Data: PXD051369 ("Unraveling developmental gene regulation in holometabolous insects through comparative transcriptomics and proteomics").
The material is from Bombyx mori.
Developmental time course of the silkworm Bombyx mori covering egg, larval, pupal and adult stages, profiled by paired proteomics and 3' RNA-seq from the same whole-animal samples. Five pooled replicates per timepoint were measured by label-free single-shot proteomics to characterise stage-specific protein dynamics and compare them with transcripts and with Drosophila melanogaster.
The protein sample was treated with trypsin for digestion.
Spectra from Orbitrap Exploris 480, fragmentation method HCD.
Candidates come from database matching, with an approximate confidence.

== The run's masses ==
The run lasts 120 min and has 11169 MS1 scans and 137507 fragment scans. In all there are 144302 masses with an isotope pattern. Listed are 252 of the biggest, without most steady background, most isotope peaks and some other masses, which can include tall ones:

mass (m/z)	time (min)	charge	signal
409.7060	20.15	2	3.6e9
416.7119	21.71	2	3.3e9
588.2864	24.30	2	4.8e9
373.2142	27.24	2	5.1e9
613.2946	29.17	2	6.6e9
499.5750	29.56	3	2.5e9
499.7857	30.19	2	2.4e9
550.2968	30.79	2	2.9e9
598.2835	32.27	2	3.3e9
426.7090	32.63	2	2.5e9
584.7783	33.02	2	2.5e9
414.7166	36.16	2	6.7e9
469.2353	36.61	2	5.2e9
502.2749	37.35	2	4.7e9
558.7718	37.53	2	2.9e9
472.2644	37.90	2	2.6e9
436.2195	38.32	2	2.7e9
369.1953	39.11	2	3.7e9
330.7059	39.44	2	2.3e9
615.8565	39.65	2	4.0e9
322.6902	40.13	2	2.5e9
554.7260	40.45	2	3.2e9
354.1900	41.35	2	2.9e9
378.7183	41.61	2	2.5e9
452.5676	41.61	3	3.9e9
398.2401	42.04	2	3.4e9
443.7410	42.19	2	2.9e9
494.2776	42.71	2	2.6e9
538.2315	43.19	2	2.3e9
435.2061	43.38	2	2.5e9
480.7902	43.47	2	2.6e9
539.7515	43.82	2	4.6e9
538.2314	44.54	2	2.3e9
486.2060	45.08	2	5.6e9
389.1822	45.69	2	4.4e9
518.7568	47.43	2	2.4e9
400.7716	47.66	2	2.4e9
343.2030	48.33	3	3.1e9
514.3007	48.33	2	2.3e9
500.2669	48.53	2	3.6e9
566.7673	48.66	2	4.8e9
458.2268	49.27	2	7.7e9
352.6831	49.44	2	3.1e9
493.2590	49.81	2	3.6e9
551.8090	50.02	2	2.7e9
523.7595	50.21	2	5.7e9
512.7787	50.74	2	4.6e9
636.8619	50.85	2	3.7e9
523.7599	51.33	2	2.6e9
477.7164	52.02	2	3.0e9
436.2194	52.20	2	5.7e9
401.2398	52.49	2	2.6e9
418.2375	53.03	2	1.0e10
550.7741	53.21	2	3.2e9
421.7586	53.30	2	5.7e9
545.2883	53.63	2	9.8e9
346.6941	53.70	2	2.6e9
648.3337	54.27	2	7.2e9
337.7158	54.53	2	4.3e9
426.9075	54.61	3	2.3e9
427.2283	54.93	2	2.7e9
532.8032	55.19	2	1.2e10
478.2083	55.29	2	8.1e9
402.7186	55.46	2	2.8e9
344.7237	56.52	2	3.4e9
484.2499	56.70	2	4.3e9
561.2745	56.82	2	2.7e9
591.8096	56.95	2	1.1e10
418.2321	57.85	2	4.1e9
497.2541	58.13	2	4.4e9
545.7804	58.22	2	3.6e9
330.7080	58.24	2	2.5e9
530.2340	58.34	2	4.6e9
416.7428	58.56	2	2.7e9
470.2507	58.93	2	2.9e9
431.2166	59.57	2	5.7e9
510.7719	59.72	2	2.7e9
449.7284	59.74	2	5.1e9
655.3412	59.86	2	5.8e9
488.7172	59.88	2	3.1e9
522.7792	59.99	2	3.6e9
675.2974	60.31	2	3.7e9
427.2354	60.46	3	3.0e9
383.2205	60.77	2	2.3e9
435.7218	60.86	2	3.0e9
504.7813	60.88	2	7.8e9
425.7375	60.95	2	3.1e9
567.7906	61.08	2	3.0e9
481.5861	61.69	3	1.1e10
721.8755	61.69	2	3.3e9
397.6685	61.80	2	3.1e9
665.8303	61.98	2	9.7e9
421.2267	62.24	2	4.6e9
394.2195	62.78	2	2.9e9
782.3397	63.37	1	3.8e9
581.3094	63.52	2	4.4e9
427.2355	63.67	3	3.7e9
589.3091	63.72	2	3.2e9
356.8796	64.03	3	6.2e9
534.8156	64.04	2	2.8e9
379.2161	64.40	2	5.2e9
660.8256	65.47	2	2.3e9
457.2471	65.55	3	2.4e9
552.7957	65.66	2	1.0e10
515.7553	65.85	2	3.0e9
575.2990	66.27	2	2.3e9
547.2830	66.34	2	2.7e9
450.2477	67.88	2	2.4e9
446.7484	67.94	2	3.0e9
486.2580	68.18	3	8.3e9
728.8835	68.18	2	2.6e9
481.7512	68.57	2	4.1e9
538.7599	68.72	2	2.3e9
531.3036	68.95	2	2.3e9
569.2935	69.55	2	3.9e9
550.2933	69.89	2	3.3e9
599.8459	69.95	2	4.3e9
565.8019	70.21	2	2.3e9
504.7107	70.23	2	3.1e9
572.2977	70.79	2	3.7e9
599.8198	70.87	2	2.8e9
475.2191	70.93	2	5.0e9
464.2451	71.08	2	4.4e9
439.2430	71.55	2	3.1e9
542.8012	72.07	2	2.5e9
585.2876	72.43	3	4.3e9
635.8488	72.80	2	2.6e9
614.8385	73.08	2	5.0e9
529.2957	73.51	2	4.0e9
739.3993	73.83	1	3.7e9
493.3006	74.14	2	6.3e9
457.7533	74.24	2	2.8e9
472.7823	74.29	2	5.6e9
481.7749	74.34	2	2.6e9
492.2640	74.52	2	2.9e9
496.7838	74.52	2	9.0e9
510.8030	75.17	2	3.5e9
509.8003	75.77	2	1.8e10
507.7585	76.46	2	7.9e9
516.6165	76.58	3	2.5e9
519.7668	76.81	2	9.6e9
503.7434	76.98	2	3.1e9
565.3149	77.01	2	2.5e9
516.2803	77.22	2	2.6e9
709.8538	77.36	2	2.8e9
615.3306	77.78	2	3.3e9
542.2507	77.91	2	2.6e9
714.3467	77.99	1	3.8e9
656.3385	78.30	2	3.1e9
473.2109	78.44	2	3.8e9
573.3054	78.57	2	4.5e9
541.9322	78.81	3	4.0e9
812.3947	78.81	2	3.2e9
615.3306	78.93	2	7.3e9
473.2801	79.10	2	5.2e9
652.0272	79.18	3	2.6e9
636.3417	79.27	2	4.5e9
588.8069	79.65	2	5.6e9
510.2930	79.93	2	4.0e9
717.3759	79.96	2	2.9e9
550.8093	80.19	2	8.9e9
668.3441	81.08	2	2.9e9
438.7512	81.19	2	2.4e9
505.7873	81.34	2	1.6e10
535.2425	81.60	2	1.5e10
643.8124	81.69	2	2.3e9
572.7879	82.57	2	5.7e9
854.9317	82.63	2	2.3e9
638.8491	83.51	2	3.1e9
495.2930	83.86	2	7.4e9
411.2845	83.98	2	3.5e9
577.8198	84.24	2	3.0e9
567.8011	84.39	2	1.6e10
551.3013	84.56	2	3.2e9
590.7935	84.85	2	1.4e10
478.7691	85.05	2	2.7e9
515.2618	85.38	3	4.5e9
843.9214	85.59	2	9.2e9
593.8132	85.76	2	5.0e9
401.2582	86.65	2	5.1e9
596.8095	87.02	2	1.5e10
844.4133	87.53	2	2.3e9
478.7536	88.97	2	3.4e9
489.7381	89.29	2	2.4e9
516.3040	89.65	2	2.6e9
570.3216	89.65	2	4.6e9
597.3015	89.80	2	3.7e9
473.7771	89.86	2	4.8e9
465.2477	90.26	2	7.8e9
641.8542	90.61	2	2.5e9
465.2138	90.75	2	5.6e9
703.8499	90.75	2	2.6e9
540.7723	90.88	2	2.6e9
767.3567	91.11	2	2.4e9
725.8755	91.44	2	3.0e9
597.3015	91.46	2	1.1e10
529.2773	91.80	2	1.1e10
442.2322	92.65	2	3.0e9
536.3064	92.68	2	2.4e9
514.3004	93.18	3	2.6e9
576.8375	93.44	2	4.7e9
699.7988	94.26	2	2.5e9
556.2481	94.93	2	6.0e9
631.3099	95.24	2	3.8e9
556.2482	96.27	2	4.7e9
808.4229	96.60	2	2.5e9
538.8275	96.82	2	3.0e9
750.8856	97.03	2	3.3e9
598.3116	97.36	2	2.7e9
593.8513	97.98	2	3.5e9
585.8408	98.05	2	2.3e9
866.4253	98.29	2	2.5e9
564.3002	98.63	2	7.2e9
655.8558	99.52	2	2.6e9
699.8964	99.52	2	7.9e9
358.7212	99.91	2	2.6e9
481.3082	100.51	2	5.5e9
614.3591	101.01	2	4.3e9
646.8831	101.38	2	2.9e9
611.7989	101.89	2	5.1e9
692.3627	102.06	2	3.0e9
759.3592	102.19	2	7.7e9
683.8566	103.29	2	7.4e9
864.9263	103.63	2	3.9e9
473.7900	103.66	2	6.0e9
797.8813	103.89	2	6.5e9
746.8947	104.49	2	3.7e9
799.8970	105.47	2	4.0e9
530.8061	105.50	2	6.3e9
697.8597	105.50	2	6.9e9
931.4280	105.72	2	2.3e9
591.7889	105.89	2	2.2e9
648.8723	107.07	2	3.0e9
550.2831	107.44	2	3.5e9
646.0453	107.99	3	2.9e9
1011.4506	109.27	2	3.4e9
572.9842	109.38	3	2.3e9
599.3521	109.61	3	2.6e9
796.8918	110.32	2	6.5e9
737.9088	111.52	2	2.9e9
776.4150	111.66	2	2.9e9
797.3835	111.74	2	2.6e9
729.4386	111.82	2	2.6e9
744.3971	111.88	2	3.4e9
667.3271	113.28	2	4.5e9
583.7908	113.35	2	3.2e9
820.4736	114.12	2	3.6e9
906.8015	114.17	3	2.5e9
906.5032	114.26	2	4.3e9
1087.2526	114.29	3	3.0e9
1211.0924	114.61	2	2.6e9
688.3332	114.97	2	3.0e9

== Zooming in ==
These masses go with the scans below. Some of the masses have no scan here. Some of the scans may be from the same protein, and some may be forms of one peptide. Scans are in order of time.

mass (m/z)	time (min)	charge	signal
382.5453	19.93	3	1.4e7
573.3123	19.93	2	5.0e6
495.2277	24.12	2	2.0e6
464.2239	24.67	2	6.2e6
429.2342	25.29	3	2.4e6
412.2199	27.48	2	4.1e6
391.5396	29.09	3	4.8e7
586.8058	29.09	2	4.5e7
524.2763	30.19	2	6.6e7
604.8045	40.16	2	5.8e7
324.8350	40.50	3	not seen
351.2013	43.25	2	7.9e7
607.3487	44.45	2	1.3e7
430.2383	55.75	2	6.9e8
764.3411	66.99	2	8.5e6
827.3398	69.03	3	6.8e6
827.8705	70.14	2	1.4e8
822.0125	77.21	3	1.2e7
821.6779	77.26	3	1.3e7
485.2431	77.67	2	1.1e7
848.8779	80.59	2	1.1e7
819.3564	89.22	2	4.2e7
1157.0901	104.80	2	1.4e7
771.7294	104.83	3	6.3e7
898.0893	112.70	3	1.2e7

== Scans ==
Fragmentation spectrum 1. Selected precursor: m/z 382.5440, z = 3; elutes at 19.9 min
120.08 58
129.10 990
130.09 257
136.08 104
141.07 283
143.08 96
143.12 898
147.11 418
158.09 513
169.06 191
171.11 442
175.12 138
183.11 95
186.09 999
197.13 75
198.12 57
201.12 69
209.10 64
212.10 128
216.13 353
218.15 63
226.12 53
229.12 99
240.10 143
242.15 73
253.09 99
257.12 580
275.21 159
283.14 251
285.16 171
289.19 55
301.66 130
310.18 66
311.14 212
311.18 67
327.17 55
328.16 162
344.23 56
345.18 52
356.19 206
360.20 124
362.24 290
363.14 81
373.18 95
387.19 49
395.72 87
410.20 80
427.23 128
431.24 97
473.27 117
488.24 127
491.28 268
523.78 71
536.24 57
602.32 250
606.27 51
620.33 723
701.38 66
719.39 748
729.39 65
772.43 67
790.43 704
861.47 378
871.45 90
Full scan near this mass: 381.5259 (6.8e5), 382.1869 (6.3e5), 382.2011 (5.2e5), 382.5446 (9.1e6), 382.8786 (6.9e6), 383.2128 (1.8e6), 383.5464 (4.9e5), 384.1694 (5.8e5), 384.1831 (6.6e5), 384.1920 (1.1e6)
Candidate: VANAAVEESKK (secure, 99%)
Interpreted peaks: 147.11 [y1+] | 275.21 [y2+] | 362.24 [y3+] | 491.28 [y4+] | 620.33 [y5+] | 719.39 [y6+] | 360.20 [y6++] | 790.43 [y7+] | 395.72 [y7++] | 861.47 [y8+] | 431.24 [y8++] | 523.78 [y10++] | 171.11 [b2+] | 285.16 [b3+] | 356.19 [b4+] | 427.23 [b5+] | 129.10 [y1-H2O+] | 130.09 [y1-NH3+] | 344.23 [y3-H2O+] | 473.27 [y4-H2O+] | 602.32 [y5-H2O+] | 301.66 [y5-H2O++] | 701.38 [y6-H2O+] | 410.20 [b5-NH3+] | 143.12 [a2+] | 143.08 [int AA] | 158.09 [int AN-CO] | 186.09 [int AN] | 198.12 [int SK-H2O] | 201.12 [int VE-CO] | 216.13 [int SK] | 229.12 [int VE] | 242.15 [int AAV] | 257.12 [int ANA] | 327.17 [int ESK-H2O] | 328.16 [int ANAA] | 345.18 [int ESK]

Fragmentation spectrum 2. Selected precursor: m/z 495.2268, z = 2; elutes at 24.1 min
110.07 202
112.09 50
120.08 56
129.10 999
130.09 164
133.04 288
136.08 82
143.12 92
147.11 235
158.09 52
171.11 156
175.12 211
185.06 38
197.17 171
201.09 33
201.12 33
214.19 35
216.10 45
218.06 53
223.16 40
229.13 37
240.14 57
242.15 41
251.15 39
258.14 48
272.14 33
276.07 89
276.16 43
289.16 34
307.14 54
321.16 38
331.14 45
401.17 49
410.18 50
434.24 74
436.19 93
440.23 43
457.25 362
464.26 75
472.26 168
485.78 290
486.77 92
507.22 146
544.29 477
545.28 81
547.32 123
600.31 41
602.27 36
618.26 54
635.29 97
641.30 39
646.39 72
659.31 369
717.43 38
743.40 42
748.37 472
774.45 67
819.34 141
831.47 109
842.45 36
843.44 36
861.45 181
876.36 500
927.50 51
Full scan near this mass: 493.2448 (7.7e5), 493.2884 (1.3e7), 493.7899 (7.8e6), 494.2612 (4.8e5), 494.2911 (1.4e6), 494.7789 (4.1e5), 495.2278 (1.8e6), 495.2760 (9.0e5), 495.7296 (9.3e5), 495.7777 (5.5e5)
Candidate: LGC(+57.02)DSPANR (secure, 99%)
Interpreted peaks: 175.12 [y1+] | 289.16 [y2+] | 457.25 [y4+] | 229.13 [y4++] | 544.29 [y5+] | 659.31 [y6+] | 819.34 [y7+] | 410.18 [y7++] | 876.36 [y8+] | 171.11 [b2+] | 331.14 [b3+] | 158.09 [y1-NH3+] | 272.14 [y2-NH3+] | 440.23 [y4-NH3+] | 641.30 [y6-H2O+] | 321.16 [y6-H2O++] | 401.17 [y7-H2O++] | 143.12 [a2+] | 112.09 [Imm-R-NH3] | 133.04 [Imm-C(cam)]
Further peaks fit a co-eluting peptide: KILQAC(+57.02)EK, 2+, precursor 495.28. Ions: 147.11 [y1+] | 276.16 [y2+] | 436.19 [y3+] | 507.22 [y4+] | 635.29 [y5+] | 748.37 [y6+] | 843.44 [b7+] | 861.45 [y7+]

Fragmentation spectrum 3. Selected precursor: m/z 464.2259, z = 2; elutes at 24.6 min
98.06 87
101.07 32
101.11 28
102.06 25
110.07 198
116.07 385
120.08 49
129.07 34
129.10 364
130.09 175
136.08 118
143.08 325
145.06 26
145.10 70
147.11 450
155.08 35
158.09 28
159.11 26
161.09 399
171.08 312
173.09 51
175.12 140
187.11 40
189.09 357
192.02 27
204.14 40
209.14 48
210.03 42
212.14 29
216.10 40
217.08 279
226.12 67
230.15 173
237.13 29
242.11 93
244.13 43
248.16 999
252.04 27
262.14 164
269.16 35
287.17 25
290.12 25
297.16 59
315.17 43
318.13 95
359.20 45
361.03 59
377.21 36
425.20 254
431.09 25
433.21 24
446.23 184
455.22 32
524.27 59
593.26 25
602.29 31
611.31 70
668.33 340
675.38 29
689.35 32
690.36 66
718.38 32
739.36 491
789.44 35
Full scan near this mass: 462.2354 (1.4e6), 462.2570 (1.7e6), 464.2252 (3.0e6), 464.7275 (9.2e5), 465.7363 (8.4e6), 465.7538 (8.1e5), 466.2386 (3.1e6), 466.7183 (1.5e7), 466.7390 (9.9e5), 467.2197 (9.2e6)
Candidate: STAGSVYDK (secure, 99%)
Interpreted peaks: 147.11 [y1+] | 262.14 [y2+] | 425.20 [y3+] | 524.27 [y4+] | 611.31 [y5+] | 668.33 [y6+] | 739.36 [y7+] | 189.09 [b2+] | 129.10 [y1-H2O+] | 130.09 [y1-NH3+] | 244.13 [y2-H2O+] | 171.08 [b2-H2O+] | 242.11 [b3-H2O+] | 161.09 [a2+] | 455.22 [precursor-H2O++] | 101.07 [int AG-CO] | 129.07 [int AG] | 145.06 [int GS] | 145.10 [int TA-CO] | 155.08 [int TA-H2O] | 159.11 [int SV-CO] | 173.09 [int TA] | 187.11 [int SV] | 216.10 [int AGS] | 315.17 [int AGSV] | 101.11 [Imm-K] | 136.08 [Imm-Y]

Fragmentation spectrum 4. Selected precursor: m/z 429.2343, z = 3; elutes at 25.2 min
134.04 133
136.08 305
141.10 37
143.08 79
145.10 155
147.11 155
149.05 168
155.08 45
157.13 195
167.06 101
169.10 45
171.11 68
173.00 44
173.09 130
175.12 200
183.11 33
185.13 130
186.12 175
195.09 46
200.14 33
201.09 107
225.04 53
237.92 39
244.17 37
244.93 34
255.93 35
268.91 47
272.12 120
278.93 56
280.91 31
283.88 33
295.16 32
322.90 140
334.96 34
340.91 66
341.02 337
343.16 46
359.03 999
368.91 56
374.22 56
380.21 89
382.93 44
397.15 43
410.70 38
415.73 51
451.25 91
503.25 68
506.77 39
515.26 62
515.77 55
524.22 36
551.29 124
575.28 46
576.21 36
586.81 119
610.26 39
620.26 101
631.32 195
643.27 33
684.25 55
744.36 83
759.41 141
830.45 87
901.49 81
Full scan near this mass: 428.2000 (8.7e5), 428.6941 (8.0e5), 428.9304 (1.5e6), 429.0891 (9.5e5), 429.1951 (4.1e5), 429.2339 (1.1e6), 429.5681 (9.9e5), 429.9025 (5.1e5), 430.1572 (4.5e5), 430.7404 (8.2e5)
Candidate: LAAEAAKQEAQR (secure, 99%)
Interpreted peaks: 175.12 [y1+] | 374.22 [y3+] | 503.25 [y4+] | 631.32 [y5+] | 759.41 [y6+] | 380.21 [y6++] | 830.45 [y7+] | 415.73 [y7++] | 901.49 [y8+] | 451.25 [y8++] | 515.77 [y9++] | 551.29 [y10++] | 586.81 [y11++] | 185.13 [b2+] | 506.77 [y9-H2O++] | 157.13 [a2+] | 272.12 [int AAE] | 343.16 [int AAEA]

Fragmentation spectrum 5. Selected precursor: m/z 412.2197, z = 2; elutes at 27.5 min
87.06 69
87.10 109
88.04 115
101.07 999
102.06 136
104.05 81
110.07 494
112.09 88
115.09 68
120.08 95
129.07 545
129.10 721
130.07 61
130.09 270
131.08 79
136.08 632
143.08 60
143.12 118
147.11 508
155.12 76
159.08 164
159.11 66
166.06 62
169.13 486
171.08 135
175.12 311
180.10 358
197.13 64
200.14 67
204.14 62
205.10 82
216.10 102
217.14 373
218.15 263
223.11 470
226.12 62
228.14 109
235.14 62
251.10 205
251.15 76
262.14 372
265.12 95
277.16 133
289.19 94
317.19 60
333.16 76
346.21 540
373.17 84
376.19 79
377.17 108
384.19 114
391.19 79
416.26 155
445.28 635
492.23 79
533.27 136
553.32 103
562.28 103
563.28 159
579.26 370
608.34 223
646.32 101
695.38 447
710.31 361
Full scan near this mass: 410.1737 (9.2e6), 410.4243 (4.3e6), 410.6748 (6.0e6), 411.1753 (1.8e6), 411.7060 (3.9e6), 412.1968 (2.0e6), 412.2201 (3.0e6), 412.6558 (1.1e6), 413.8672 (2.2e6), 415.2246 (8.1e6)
Candidate: GASYVGAAK (secure, 99%)
Interpreted peaks: 147.11 [y1+] | 218.15 [y2+] | 289.19 [y3+] | 346.21 [y4+] | 445.28 [y5+] | 608.34 [y6+] | 695.38 [y7+] | 129.07 [b2+] | 216.10 [b3+] | 129.10 [y1-H2O+] | 130.09 [y1-NH3+] | 200.14 [y2-H2O+] | 101.07 [a2+] | 228.14 [int VGA] | 136.08 [Imm-Y]

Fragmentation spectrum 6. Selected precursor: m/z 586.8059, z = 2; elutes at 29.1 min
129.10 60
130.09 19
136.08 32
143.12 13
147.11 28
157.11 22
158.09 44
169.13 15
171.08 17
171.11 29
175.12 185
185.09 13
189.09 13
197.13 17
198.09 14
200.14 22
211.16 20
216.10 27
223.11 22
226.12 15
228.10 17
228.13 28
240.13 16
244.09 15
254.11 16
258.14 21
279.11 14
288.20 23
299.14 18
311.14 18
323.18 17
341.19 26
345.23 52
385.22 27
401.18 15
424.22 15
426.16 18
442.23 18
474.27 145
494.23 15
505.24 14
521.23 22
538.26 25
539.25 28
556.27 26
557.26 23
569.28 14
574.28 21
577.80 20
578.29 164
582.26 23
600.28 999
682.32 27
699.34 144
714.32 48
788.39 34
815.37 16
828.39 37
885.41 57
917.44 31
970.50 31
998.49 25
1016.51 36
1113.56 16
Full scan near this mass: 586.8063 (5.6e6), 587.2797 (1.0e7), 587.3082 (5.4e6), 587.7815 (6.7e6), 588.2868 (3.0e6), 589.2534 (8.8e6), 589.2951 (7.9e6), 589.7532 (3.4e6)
Candidate: RVEGAADEGLR (secure, 99%)
Interpreted peaks: 175.12 [y1+] | 288.20 [y2+] | 345.23 [y3+] | 474.27 [y4+] | 788.39 [y8+] | 917.44 [y9+] | 1016.51 [y10+] | 385.22 [b3+] | 699.34 [b7+] | 828.39 [b8+] | 885.41 [b9+] | 998.49 [b10+] | 157.11 [y1-H2O+] | 158.09 [y1-NH3+] | 682.32 [b7-NH3+] | 970.50 [a10+] | 577.80 [precursor-H2O++] | 578.29 [precursor-NH3++]

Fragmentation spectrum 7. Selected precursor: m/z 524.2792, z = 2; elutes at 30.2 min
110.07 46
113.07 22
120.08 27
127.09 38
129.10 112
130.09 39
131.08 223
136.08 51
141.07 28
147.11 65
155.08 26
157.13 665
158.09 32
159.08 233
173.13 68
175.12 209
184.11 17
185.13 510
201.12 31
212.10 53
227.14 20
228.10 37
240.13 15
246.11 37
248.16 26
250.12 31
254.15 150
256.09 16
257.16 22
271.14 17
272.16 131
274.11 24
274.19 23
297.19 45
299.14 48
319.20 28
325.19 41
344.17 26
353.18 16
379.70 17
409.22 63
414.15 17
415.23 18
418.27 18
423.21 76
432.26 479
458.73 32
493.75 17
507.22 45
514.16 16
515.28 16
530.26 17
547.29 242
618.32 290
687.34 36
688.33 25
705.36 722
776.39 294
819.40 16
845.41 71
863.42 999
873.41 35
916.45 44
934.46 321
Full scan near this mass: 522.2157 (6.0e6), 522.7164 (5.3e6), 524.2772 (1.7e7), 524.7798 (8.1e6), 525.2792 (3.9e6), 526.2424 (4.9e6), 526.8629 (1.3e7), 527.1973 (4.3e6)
Candidate: LASASADGTVR (probable, 90%)
Interpreted peaks: 175.12 [y1+] | 274.19 [y2+] | 432.26 [y4+] | 547.29 [y5+] | 618.32 [y6+] | 705.36 [y7+] | 353.18 [y7++] | 776.39 [y8+] | 863.42 [y9+] | 934.46 [y10+] | 185.13 [b2+] | 272.16 [b3+] | 158.09 [y1-NH3+] | 257.16 [y2-NH3+] | 415.23 [y4-NH3+] | 530.26 [y5-NH3+] | 687.34 [y7-H2O+] | 688.33 [y7-NH3+] | 344.17 [y7-H2O++] | 379.70 [y8-H2O++] | 845.41 [y9-H2O+] | 423.21 [y9-H2O++] | 916.45 [y10-H2O+] | 458.73 [y10-H2O++] | 254.15 [b3-H2O+] | 325.19 [b4-H2O+] | 157.13 [a2+] | 515.28 [precursor-H2O++] | 131.08 [int AS-CO] | 141.07 [int AS-H2O] | 159.08 [int AS] | 173.13 [int TV-CO] | 201.12 [int TV] | 228.10 [int SAS-H2O] | 246.11 [int SAS] | 256.09 [int SAD-H2O] | 274.11 [int SAD]

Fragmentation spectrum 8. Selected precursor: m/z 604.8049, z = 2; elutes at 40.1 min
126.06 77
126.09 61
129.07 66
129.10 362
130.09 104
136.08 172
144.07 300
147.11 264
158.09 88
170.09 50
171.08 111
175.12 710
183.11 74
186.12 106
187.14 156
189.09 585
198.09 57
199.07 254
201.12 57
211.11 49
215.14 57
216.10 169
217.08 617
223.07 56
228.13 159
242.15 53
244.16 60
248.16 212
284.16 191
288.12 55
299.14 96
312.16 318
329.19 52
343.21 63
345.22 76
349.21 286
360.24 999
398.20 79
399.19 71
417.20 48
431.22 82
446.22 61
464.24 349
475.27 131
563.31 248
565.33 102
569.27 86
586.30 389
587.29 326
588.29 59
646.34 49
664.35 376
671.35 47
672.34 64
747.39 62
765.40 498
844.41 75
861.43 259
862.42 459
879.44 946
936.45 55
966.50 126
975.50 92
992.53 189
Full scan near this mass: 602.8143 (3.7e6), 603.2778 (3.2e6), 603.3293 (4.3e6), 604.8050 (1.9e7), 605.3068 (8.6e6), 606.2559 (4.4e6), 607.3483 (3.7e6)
Candidate: DTINTTVDTTK (secure, 99%)
Interpreted peaks: 147.11 [y1+] | 248.16 [y2+] | 349.21 [y3+] | 464.24 [y4+] | 563.31 [y5+] | 664.35 [y6+] | 765.40 [y7+] | 879.44 [y8+] | 992.53 [y9+] | 217.08 [b2+] | 129.10 [y1-H2O+] | 130.09 [y1-NH3+] | 446.22 [y4-H2O+] | 646.34 [y6-H2O+] | 747.39 [y7-H2O+] | 861.43 [y8-H2O+] | 862.42 [y8-NH3+] | 431.22 [y8-H2O++] | 975.50 [y9-NH3+] | 199.07 [b2-H2O+] | 312.16 [b3-H2O+] | 189.09 [a2+] | 183.11 [int TV-H2O] | 187.14 [int TI-CO] | 198.09 [int NT-H2O] | 201.12 [int TV] | 215.14 [int TI] | 216.10 [int NT] | 228.13 [int IN] | 329.19 [int TIN] | 417.20 [int TTVD]

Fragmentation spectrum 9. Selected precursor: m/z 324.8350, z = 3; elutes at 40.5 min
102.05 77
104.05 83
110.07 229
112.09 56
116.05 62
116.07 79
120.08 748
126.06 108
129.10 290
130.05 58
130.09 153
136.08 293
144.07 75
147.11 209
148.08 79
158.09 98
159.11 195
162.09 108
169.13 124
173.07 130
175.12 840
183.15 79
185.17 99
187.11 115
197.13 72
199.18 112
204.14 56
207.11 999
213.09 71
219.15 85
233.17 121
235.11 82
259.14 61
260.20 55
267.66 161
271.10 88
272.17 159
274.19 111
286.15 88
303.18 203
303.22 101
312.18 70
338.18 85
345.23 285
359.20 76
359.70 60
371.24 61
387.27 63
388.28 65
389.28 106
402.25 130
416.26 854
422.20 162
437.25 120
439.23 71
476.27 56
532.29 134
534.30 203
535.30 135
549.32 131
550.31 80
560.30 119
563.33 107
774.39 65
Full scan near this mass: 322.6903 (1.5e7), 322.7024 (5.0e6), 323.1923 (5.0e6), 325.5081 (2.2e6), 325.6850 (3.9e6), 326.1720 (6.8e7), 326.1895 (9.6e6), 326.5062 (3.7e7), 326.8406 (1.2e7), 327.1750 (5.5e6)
Candidate: TPDVTFHR (uncertain, 45%); else FFSGYVPR (outside chance, 10%)
Different peptides fit this precursor.
Interpreted peaks under the best match: 175.12 [y1+] | 312.18 [y2+] | 560.30 [y4+] | 774.39 [y6+] | 158.09 [y1-NH3+] | 148.08 [y2-NH3++] | 110.07 [Imm-H] | 112.09 [Imm-R-NH3] | 120.08 [Imm-F]

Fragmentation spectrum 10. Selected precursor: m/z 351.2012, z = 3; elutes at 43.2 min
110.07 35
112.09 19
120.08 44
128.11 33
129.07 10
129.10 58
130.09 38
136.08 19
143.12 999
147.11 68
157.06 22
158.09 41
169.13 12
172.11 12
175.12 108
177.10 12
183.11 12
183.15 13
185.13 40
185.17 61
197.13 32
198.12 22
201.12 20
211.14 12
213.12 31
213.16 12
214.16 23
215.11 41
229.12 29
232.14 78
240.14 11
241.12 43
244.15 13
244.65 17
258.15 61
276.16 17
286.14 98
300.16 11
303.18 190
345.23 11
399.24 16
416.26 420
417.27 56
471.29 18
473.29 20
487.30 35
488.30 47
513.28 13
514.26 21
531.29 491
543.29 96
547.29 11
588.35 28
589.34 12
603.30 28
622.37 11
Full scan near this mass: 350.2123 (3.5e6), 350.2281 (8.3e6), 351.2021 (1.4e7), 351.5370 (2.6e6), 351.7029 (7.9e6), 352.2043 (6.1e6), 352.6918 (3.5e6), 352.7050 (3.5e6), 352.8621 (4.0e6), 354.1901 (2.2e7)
Candidate: KFC(+57.02)KAAGIR picked at isotope +1 (probable, 90%)
Interpreted peaks: 175.12 [y1+] | 345.23 [y3+] | 416.26 [y4+] | 487.30 [y5+] | 244.15 [y5++] | 158.09 [y1-NH3+] | 399.24 [y4-NH3+] | 112.09 [Imm-R-NH3] | 120.08 [Imm-F]

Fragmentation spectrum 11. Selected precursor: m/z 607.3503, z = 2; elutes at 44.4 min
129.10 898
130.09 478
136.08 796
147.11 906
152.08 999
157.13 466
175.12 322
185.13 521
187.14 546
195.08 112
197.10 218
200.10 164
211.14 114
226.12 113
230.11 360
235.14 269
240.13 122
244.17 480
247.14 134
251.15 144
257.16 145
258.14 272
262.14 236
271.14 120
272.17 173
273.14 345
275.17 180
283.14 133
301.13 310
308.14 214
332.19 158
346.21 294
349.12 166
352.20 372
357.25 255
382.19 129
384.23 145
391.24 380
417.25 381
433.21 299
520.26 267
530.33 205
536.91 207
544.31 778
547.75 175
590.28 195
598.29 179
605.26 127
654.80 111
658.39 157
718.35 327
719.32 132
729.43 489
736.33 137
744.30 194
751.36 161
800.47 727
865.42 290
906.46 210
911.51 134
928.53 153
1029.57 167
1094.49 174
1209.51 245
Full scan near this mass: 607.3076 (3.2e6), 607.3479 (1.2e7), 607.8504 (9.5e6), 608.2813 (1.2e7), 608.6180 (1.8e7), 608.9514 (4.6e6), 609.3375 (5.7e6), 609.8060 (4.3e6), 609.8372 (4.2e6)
Candidate: LATQAAQIAAQK (secure, 99%)
Interpreted peaks: 147.11 [y1+] | 275.17 [y2+] | 346.21 [y3+] | 417.25 [y4+] | 530.33 [y5+] | 658.39 [y6+] | 729.43 [y7+] | 800.47 [y8+] | 928.53 [y9+] | 1029.57 [y10+] | 185.13 [b2+] | 129.10 [y1-H2O+] | 130.09 [y1-NH3+] | 257.16 [y2-H2O+] | 258.14 [y2-NH3+] | 911.51 [y9-NH3+] | 157.13 [a2+] | 271.14 [int QAA] | 384.23 [int AAQI]

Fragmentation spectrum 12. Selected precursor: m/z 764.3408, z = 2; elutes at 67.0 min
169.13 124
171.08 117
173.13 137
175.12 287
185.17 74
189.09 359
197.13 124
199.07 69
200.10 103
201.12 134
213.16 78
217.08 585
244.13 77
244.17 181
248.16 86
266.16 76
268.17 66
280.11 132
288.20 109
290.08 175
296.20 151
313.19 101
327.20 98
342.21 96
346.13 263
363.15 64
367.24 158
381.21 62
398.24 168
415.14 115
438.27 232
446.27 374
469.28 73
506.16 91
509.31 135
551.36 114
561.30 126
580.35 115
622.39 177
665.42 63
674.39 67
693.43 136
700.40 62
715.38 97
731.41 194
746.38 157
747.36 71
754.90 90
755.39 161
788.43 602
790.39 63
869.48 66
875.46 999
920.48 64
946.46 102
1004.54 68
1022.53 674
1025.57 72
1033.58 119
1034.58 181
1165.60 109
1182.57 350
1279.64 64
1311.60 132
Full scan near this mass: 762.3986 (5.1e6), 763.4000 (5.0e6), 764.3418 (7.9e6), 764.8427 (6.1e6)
Candidate: SEEC(+57.02)FSGGLDGTIR (secure, 99%)
Interpreted peaks: 175.12 [y1+] | 288.20 [y2+] | 446.27 [y4+] | 561.30 [y5+] | 674.39 [y6+] | 731.41 [y7+] | 788.43 [y8+] | 875.46 [y9+] | 1022.53 [y10+] | 1182.57 [y11+] | 1311.60 [y12+] | 217.08 [b2+] | 346.13 [b3+] | 506.16 [b4+] | 199.07 [b2-H2O+] | 189.09 [a2+] | 290.08 [int EC(+57.02)]

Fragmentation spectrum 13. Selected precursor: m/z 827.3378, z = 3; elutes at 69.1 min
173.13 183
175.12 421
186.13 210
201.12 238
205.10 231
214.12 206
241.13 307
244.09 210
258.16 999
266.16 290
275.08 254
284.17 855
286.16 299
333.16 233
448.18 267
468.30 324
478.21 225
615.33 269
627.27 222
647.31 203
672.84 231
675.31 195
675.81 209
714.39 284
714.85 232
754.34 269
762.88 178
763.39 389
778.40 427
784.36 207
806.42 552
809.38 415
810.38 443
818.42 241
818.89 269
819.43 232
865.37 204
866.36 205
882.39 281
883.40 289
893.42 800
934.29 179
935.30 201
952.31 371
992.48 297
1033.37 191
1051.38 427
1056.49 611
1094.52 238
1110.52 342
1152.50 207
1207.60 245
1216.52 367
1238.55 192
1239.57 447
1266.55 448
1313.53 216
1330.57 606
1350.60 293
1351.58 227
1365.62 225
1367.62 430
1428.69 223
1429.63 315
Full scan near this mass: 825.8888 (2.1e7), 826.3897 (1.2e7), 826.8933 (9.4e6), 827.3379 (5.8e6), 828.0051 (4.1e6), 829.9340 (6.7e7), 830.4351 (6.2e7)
Candidate: FGQDC(+57.02)N(+0.98)GDGVVNC(+57.02)YDYM(+15.99)AIHK (probable, 90%)
Interpreted peaks: 284.17 [y2+] | 468.30 [y4+] | 615.33 [y5+] | 778.40 [y6+] | 893.42 [y7+] | 1056.49 [y8+] | 1216.52 [y9+] | 1330.57 [y10+] | 1429.63 [y11+] | 205.10 [b2+] | 333.16 [b3+] | 448.18 [b4+] | 952.31 [b9+] | 1051.38 [b10+] | 266.16 [y2-H2O+] | 714.39 [y6-CH4SO+] | 992.48 [y8-CH4SO+] | 1266.55 [y10-CH4SO+] | 1313.53 [y10-NH3+] | 1365.62 [y11-CH4SO+] | 784.36 [y13-H2O++] | 934.29 [b9-H2O+] | 935.30 [b9-NH3+] | 1033.37 [b10-H2O+]

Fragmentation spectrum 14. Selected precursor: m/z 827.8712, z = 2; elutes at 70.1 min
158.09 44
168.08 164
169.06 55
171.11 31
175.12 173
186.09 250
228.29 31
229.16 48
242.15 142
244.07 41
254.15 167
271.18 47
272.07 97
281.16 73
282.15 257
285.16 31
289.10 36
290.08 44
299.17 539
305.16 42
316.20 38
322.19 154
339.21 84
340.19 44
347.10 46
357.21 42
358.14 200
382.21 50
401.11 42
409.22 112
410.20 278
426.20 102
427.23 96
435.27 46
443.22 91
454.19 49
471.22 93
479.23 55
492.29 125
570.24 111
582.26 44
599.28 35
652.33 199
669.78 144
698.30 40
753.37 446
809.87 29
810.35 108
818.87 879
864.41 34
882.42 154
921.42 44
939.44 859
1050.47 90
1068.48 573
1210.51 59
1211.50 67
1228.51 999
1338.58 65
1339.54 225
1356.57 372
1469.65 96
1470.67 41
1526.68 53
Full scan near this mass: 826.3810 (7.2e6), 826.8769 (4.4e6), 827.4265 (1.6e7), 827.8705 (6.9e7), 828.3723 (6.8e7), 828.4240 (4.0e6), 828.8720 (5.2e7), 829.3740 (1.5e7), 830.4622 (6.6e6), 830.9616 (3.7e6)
Candidate: QGLQC(+57.02)EGETC(+57.02)GLFR (secure, 99%)
Interpreted peaks: 175.12 [y1+] | 322.19 [y2+] | 435.27 [y3+] | 492.29 [y4+] | 652.33 [y5+] | 753.37 [y6+] | 882.42 [y7+] | 939.44 [y8+] | 1068.48 [y9+] | 1228.51 [y10+] | 1356.57 [y11+] | 1469.65 [y12+] | 1526.68 [y13+] | 186.09 [b2+] | 299.17 [b3+] | 427.23 [b4+] | 305.16 [y2-NH3+] | 864.41 [y7-H2O+] | 921.42 [y8-H2O+] | 1050.47 [y9-H2O+] | 1210.51 [y10-H2O+] | 1339.54 [y11-NH3+] | 669.78 [y11-H2O++] | 168.08 [b2-H2O+] | 169.06 [b2-NH3+] | 281.16 [b3-H2O+] | 282.15 [b3-NH3+] | 409.22 [b4-H2O+] | 410.20 [b4-NH3+] | 570.24 [b5-NH3+] | 698.30 [b6-H2O+] | 158.09 [a2+] | 271.18 [a3+] | 818.87 [precursor-H2O++] | 171.11 [int GL] | 242.15 [int LQ] | 272.07 [int C(+57.02)E-H2O] | 289.10 [int QC(+57.02)] | 290.08 [int C(+57.02)E] | 347.10 [int C(+57.02)EG]

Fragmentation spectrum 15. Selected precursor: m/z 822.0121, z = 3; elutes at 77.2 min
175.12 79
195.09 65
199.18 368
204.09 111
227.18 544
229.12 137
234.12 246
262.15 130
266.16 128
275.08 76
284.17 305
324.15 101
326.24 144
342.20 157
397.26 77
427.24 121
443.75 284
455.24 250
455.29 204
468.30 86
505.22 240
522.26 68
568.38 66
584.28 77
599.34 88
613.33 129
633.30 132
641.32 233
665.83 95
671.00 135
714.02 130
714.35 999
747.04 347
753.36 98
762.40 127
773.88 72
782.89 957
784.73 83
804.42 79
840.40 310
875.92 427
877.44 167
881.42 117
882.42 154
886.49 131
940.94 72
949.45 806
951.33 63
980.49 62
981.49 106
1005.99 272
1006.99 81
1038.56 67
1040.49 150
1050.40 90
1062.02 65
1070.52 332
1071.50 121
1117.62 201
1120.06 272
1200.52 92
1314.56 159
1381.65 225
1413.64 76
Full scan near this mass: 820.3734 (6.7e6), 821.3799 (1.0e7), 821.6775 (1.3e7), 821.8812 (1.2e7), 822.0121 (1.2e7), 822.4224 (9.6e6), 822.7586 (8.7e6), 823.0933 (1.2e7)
Candidate: FGQDC(+57.02)NGDGVVNC(+57.02)YDYMAIHK picked at isotope +1 (probable, 90%)
Interpreted peaks: 284.17 [y2+] | 397.26 [y3+] | 468.30 [y4+] | 599.34 [y5+] | 762.40 [y6+] | 1040.49 [y8+] | 1200.52 [y9+] | 1314.56 [y10+] | 1413.64 [y11+] | 951.33 [b9+] | 1050.40 [b10+] | 266.16 [y2-H2O+]

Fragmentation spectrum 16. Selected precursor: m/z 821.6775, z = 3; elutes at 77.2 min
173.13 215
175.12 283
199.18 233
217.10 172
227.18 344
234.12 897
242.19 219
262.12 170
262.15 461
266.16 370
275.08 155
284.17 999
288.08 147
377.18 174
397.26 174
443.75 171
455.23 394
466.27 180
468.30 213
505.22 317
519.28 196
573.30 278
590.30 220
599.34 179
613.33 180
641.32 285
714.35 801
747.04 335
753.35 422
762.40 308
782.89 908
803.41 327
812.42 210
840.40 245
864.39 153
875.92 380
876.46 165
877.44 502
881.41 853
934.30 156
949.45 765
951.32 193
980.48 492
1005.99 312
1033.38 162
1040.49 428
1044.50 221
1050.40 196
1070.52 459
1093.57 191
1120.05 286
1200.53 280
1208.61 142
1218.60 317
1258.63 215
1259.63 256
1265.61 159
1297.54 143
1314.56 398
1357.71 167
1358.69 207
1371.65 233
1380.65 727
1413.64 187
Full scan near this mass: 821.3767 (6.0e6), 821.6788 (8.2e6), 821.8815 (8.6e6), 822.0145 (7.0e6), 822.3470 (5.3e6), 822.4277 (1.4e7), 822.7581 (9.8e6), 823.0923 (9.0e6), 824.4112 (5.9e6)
Candidate: FGQDC(+57.02)NGDGVVNC(+57.02)YDYMAIHK (secure, 99%)
Interpreted peaks: 397.26 [y3+] | 468.30 [y4+] | 599.34 [y5+] | 762.40 [y6+] | 877.44 [y7+] | 1040.49 [y8+] | 1200.53 [y9+] | 1314.56 [y10+] | 1413.64 [y11+] | 951.32 [b9+] | 1050.40 [b10+] | 1297.54 [y10-NH3+] | 934.30 [b9-NH3+] | 1033.38 [b10-NH3+]

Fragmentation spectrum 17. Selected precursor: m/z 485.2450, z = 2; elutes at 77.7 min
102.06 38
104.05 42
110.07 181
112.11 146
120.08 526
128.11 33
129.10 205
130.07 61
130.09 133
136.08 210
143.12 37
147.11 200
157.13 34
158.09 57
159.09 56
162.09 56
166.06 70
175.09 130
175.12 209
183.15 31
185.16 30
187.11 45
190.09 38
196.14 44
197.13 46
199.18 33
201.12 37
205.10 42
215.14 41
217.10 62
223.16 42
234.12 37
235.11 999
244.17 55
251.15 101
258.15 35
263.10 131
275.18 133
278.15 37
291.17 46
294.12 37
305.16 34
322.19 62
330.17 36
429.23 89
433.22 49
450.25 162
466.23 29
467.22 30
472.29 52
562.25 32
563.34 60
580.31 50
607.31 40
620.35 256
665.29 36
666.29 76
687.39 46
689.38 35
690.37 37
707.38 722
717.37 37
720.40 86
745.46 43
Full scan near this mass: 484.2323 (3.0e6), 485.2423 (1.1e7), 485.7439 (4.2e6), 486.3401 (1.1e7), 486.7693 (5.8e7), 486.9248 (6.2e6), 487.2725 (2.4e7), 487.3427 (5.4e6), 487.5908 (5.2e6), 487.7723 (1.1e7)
Candidate: DFSGIQFR (secure, 99%)
Interpreted peaks: 175.12 [y1+] | 322.19 [y2+] | 450.25 [y3+] | 563.34 [y4+] | 620.35 [y5+] | 707.38 [y6+] | 263.10 [b2+] | 158.09 [y1-NH3+] | 305.16 [y2-NH3+] | 433.22 [y3-NH3+] | 689.38 [y6-H2O+] | 690.37 [y6-NH3+] | 235.11 [a2+] | 258.15 [int SGI] | 120.08 [Imm-F]

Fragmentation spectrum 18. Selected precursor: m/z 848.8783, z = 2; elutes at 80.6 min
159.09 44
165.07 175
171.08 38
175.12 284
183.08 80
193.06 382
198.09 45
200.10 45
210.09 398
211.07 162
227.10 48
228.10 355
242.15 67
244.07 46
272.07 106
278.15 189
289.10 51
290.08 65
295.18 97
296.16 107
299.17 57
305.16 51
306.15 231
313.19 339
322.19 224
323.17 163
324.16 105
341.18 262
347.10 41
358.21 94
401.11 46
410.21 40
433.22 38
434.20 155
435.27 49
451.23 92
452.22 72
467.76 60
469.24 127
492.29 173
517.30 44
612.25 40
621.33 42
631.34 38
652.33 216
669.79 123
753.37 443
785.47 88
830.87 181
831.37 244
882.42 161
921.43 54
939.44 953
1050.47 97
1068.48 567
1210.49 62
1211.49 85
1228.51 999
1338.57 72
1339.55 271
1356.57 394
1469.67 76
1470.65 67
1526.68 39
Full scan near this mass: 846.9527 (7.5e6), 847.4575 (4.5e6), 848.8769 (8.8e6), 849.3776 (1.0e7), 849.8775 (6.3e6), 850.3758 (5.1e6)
Candidate: (+42.01)-QGLQC(+57.02)EGETC(+57.02)GLFR (outside chance, 35%)
Interpreted peaks: 175.12 [y1+] | 322.19 [y2+] | 435.27 [y3+] | 492.29 [y4+] | 652.33 [y5+] | 753.37 [y6+] | 882.42 [y7+] | 939.44 [y8+] | 1068.48 [y9+] | 1228.51 [y10+] | 1356.57 [y11+] | 1469.67 [y12+] | 1526.68 [y13+] | 171.08 [b1+] | 228.10 [b2+] | 341.18 [b3+] | 469.24 [b4+] | 305.16 [y2-NH3+] | 921.43 [y8-H2O+] | 1050.47 [y9-H2O+] | 1211.49 [y10-NH3+] | 1338.57 [y11-H2O+] | 1339.55 [y11-NH3+] | 669.79 [y11-H2O++] | 210.09 [b2-H2O+] | 211.07 [b2-NH3+] | 323.17 [b3-H2O+] | 324.16 [b3-NH3+] | 451.23 [b4-H2O+] | 452.22 [b4-NH3+] | 612.25 [b5-NH3+] | 200.10 [a2+] | 313.19 [a3+] | 242.15 [int LQ] | 272.07 [int C(+57.02)E-H2O] | 289.10 [int QC(+57.02)] | 290.08 [int C(+57.02)E] | 299.17 [int GLQ] | 347.10 [int C(+57.02)EG]

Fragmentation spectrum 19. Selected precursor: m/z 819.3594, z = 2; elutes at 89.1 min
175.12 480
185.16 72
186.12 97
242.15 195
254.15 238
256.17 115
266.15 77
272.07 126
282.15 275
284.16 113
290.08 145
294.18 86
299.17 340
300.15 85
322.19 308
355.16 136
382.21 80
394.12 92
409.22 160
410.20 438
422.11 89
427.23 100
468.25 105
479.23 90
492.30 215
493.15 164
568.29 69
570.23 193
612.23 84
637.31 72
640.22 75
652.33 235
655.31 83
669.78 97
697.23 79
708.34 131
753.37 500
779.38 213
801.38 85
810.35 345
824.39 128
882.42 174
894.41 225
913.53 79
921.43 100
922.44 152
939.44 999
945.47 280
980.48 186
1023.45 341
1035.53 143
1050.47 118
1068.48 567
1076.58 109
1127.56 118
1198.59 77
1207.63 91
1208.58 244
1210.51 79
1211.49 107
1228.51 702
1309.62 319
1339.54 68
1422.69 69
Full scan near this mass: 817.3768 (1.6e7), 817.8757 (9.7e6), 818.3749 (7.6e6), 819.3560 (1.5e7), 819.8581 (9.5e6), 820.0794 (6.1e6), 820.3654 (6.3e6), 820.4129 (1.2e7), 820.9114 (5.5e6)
Against scan 14, the neutral mass is about 17.02 Da lighter. Recurring here: scan 14's y2+, y4+, y5+, y6+, y7+, y8+, y9+ and y10+. Moved by the same mass: that scan's b3+ to 282.15, b4+ to 410.20.
Candidate: (-17.03)-QGLQC(+57.02)EGETC(+57.02)GLFR (secure, 99%)
Interpreted peaks: 175.12 [y1+] | 322.19 [y2+] | 492.30 [y4+] | 652.33 [y5+] | 753.37 [y6+] | 882.42 [y7+] | 939.44 [y8+] | 1068.48 [y9+] | 1228.51 [y10+] | 282.15 [b3+] | 410.20 [b4+] | 570.23 [b5+] | 921.43 [y8-H2O+] | 1050.47 [y9-H2O+] | 1210.51 [y10-H2O+] | 1211.49 [y10-NH3+] | 1339.54 [y11-NH3+] | 669.78 [y11-H2O++] | 254.15 [a3+] | 382.21 [a4+] | 810.35 [precursor-H2O++] | 242.15 [int LQ] | 272.07 [int C(+57.02)E-H2O] | 290.08 [int C(+57.02)E] | 299.17 [int GLQ]

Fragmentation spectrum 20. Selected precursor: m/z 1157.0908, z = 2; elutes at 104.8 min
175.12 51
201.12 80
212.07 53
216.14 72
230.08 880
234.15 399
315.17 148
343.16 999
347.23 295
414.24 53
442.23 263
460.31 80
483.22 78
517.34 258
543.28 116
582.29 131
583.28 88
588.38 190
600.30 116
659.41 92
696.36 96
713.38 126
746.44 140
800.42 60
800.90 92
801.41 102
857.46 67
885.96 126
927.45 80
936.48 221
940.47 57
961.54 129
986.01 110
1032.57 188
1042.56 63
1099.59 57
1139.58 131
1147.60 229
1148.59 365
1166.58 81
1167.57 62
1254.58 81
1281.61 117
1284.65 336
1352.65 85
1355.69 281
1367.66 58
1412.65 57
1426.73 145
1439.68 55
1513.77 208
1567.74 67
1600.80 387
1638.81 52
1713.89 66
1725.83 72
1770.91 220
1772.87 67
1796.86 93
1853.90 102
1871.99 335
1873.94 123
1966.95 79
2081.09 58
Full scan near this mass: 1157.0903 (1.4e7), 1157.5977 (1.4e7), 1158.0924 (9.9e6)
Candidate: DNLVTGLSSAAHDASQSAAGLLSK (secure, 99%)
Interpreted peaks: 234.15 [y2+] | 347.23 [y3+] | 460.31 [y4+] | 517.34 [y5+] | 588.38 [y6+] | 659.41 [y7+] | 746.44 [y8+] | 961.54 [y10+] | 1032.57 [y11+] | 1147.60 [y12+] | 1284.65 [y13+] | 1355.69 [y14+] | 1426.73 [y15+] | 1513.77 [y16+] | 1600.80 [y17+] | 800.90 [y17++] | 1713.89 [y18+] | 1770.91 [y19+] | 885.96 [y19++] | 936.48 [y20++] | 986.01 [y21++] | 1042.56 [y22++] | 1099.59 [y23++] | 230.08 [b2+] | 343.16 [b3+] | 442.23 [b4+] | 543.28 [b5+] | 600.30 [b6+] | 713.38 [b7+] | 800.42 [b8+] | 1166.58 [b12+] | 1281.61 [b13+] | 1352.65 [b14+] | 1439.68 [b15+] | 1567.74 [b16+] | 1966.95 [b21+] | 216.14 [y2-H2O+] | 212.07 [b2-H2O+] | 582.29 [b6-H2O+] | 583.28 [b6-NH3+] | 696.36 [b7-NH3+] | 940.47 [b10-H2O+] | 315.17 [a3+] | 414.24 [a4+] | 1148.59 [precursor-NH3++] | 201.12 [int VT] | 801.41 [y17++ iso1]

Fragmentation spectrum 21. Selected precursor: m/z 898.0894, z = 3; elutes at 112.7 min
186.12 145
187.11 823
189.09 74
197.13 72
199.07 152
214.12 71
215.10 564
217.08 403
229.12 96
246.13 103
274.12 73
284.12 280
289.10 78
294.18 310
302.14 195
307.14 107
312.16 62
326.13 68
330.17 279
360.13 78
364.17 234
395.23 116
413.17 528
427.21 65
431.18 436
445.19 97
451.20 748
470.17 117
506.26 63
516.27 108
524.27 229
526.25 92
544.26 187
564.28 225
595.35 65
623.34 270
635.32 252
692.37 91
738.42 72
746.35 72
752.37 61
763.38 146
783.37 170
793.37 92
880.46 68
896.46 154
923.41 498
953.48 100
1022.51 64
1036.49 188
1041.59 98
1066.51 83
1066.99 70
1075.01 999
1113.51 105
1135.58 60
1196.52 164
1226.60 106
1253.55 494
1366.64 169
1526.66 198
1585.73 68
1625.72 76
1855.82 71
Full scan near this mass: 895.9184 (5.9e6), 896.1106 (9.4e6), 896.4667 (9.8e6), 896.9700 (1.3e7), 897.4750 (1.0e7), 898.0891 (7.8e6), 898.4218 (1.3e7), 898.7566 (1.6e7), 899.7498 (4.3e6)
Candidate: DVSELPPVTEVC(+57.02)LGC(+57.02)IC(+57.02)QAISGC(+57.02)K (secure, 99%)
Interpreted peaks: 307.14 [y2+] | 364.17 [y3+] | 451.20 [y4+] | 564.28 [y5+] | 635.32 [y6+] | 763.38 [y7+] | 923.41 [y8+] | 1036.49 [y9+] | 1196.52 [y10+] | 1253.55 [y11+] | 1366.64 [y12+] | 1526.66 [y13+] | 1625.72 [y14+] | 1855.82 [y16+] | 1075.01 [y19++] | 215.10 [b2+] | 302.14 [b3+] | 431.18 [b4+] | 544.26 [b5+] | 746.35 [y7-NH3+] | 284.12 [b3-H2O+] | 413.17 [b4-H2O+] | 526.25 [b5-H2O+] | 187.11 [a2+] | 516.27 [a5+] | 189.09 [int SE-CO] | 197.13 [int PV] | 199.07 [int SE-H2O] | 217.08 [int SE] | 229.12 [int EV] | 246.13 [int C(+57.02)L-CO] | 274.12 [int C(+57.02)L] | 289.10 [int C(+57.02)Q] | 294.18 [int PPV] | 312.16 [int SEL-H2O] | 330.17 [int SEL] | 360.13 [int C(+57.02)QA] | 395.23 [int PPVT] | 524.27 [int PPVTE] | 623.34 [int PPVTEV]

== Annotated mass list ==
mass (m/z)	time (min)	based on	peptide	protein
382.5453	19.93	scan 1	VANAAVEESKK	Perilipin-4-like (A0A8R2ANH2)
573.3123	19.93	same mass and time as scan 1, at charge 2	VANAAVEESKK	Perilipin-4-like (A0A8R2ANH2)
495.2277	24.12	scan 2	LGC(+57.02)DSPANR	Striatin N-terminal domain-containing protein (A0A8R2AJH8)
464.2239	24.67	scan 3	STAGSVYDK	Perilipin-4-like (A0A8R2ANH2)
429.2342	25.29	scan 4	LAAEAAKQEAQR	Perilipin-4-like (A0A8R2ANH2)
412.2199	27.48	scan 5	GASYVGAAK	Perilipin-4-like (A0A8R2ANH2)
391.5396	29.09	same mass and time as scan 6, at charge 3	RVEGAADEGLR	Perilipin-4-like (A0A8R2ANH2)
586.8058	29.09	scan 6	RVEGAADEGLR	Perilipin-4-like (A0A8R2ANH2)
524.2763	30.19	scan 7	LASASADGTVR	Striatin N-terminal domain-containing protein (A0A8R2AJH8)
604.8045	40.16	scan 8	DTINTTVDTTK	Perilipin-4-like (A0A8R2ANH2)
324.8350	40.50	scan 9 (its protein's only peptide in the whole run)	TPDVTFHR (only a guess)	THAP-type domain-containing protein (A0A8R1WNL4), if the peptide is right (rests on one peptide)
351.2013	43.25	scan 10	KFC(+57.02)KAAGIR picked at isotope +1	HIRA-interacting protein 3-like (A0A8R2M2D0)
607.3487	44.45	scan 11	LATQAAQIAAQK	HIRA-interacting protein 3-like (A0A8R2M2D0)
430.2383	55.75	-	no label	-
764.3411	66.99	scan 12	SEEC(+57.02)FSGGLDGTIR	Striatin N-terminal domain-containing protein (A0A8R2AJH8)
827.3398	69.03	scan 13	FGQDC(+57.02)N(+0.98)GDGVVNC(+57.02)YDYM(+15.99)AIHK	lysozyme (A0A8R1WJN3)
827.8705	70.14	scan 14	QGLQC(+57.02)EGETC(+57.02)GLFR	lysozyme (A0A8R1WJN3)
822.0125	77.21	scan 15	FGQDC(+57.02)NGDGVVNC(+57.02)YDYMAIHK picked at isotope +1	lysozyme (A0A8R1WJN3)
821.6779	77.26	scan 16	FGQDC(+57.02)NGDGVVNC(+57.02)YDYMAIHK	lysozyme (A0A8R1WJN3)
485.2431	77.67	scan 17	DFSGIQFR	HIRA-interacting protein 3-like (A0A8R2M2D0)
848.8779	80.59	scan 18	(+42.01)-QGLQC(+57.02)EGETC(+57.02)GLFR (only a guess)	lysozyme (A0A8R1WJN3), if the peptide is right
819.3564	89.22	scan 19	(-17.03)-QGLQC(+57.02)EGETC(+57.02)GLFR	lysozyme (A0A8R1WJN3)
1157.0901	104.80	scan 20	DNLVTGLSSAAHDASQSAAGLLSK	Perilipin-4-like (A0A8R2ANH2)
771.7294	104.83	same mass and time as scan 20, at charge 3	DNLVTGLSSAAHDASQSAAGLLSK	Perilipin-4-like (A0A8R2ANH2)
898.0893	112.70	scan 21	DVSELPPVTEVC(+57.02)LGC(+57.02)IC(+57.02)QAISGC(+57.02)K	lysozyme (A0A8R1WJN3)

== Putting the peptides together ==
- Scans 1, 3, 4, 5, 6, 8 and 20: 7 peptides of Perilipin-4-like (A0A8R2ANH2). These scans cover residues 671-688, 717-727, 750-772, 795-805 and 827-850 of its 857 residues.
- Scans 2, 7 and 12: 3 peptides of Striatin N-terminal domain-containing protein (A0A8R2AJH8). These scans cover residues 444-457, 498-508 and 577-585 of its 696 residues.
- Scans 10, 11 and 17: 3 peptides of HIRA-interacting protein 3-like (A0A8R2M2D0). These scans cover residues 348-355, 397-408 and 503-511 of its 635 residues.
- Scans 13, 14, 15, 16, 19 and 21: 3 peptides of lysozyme (101738343, A0A8R1WJN3). These scans cover residues 21-58 and 104-124 of its 154 residues. Scan 18 may belong here too.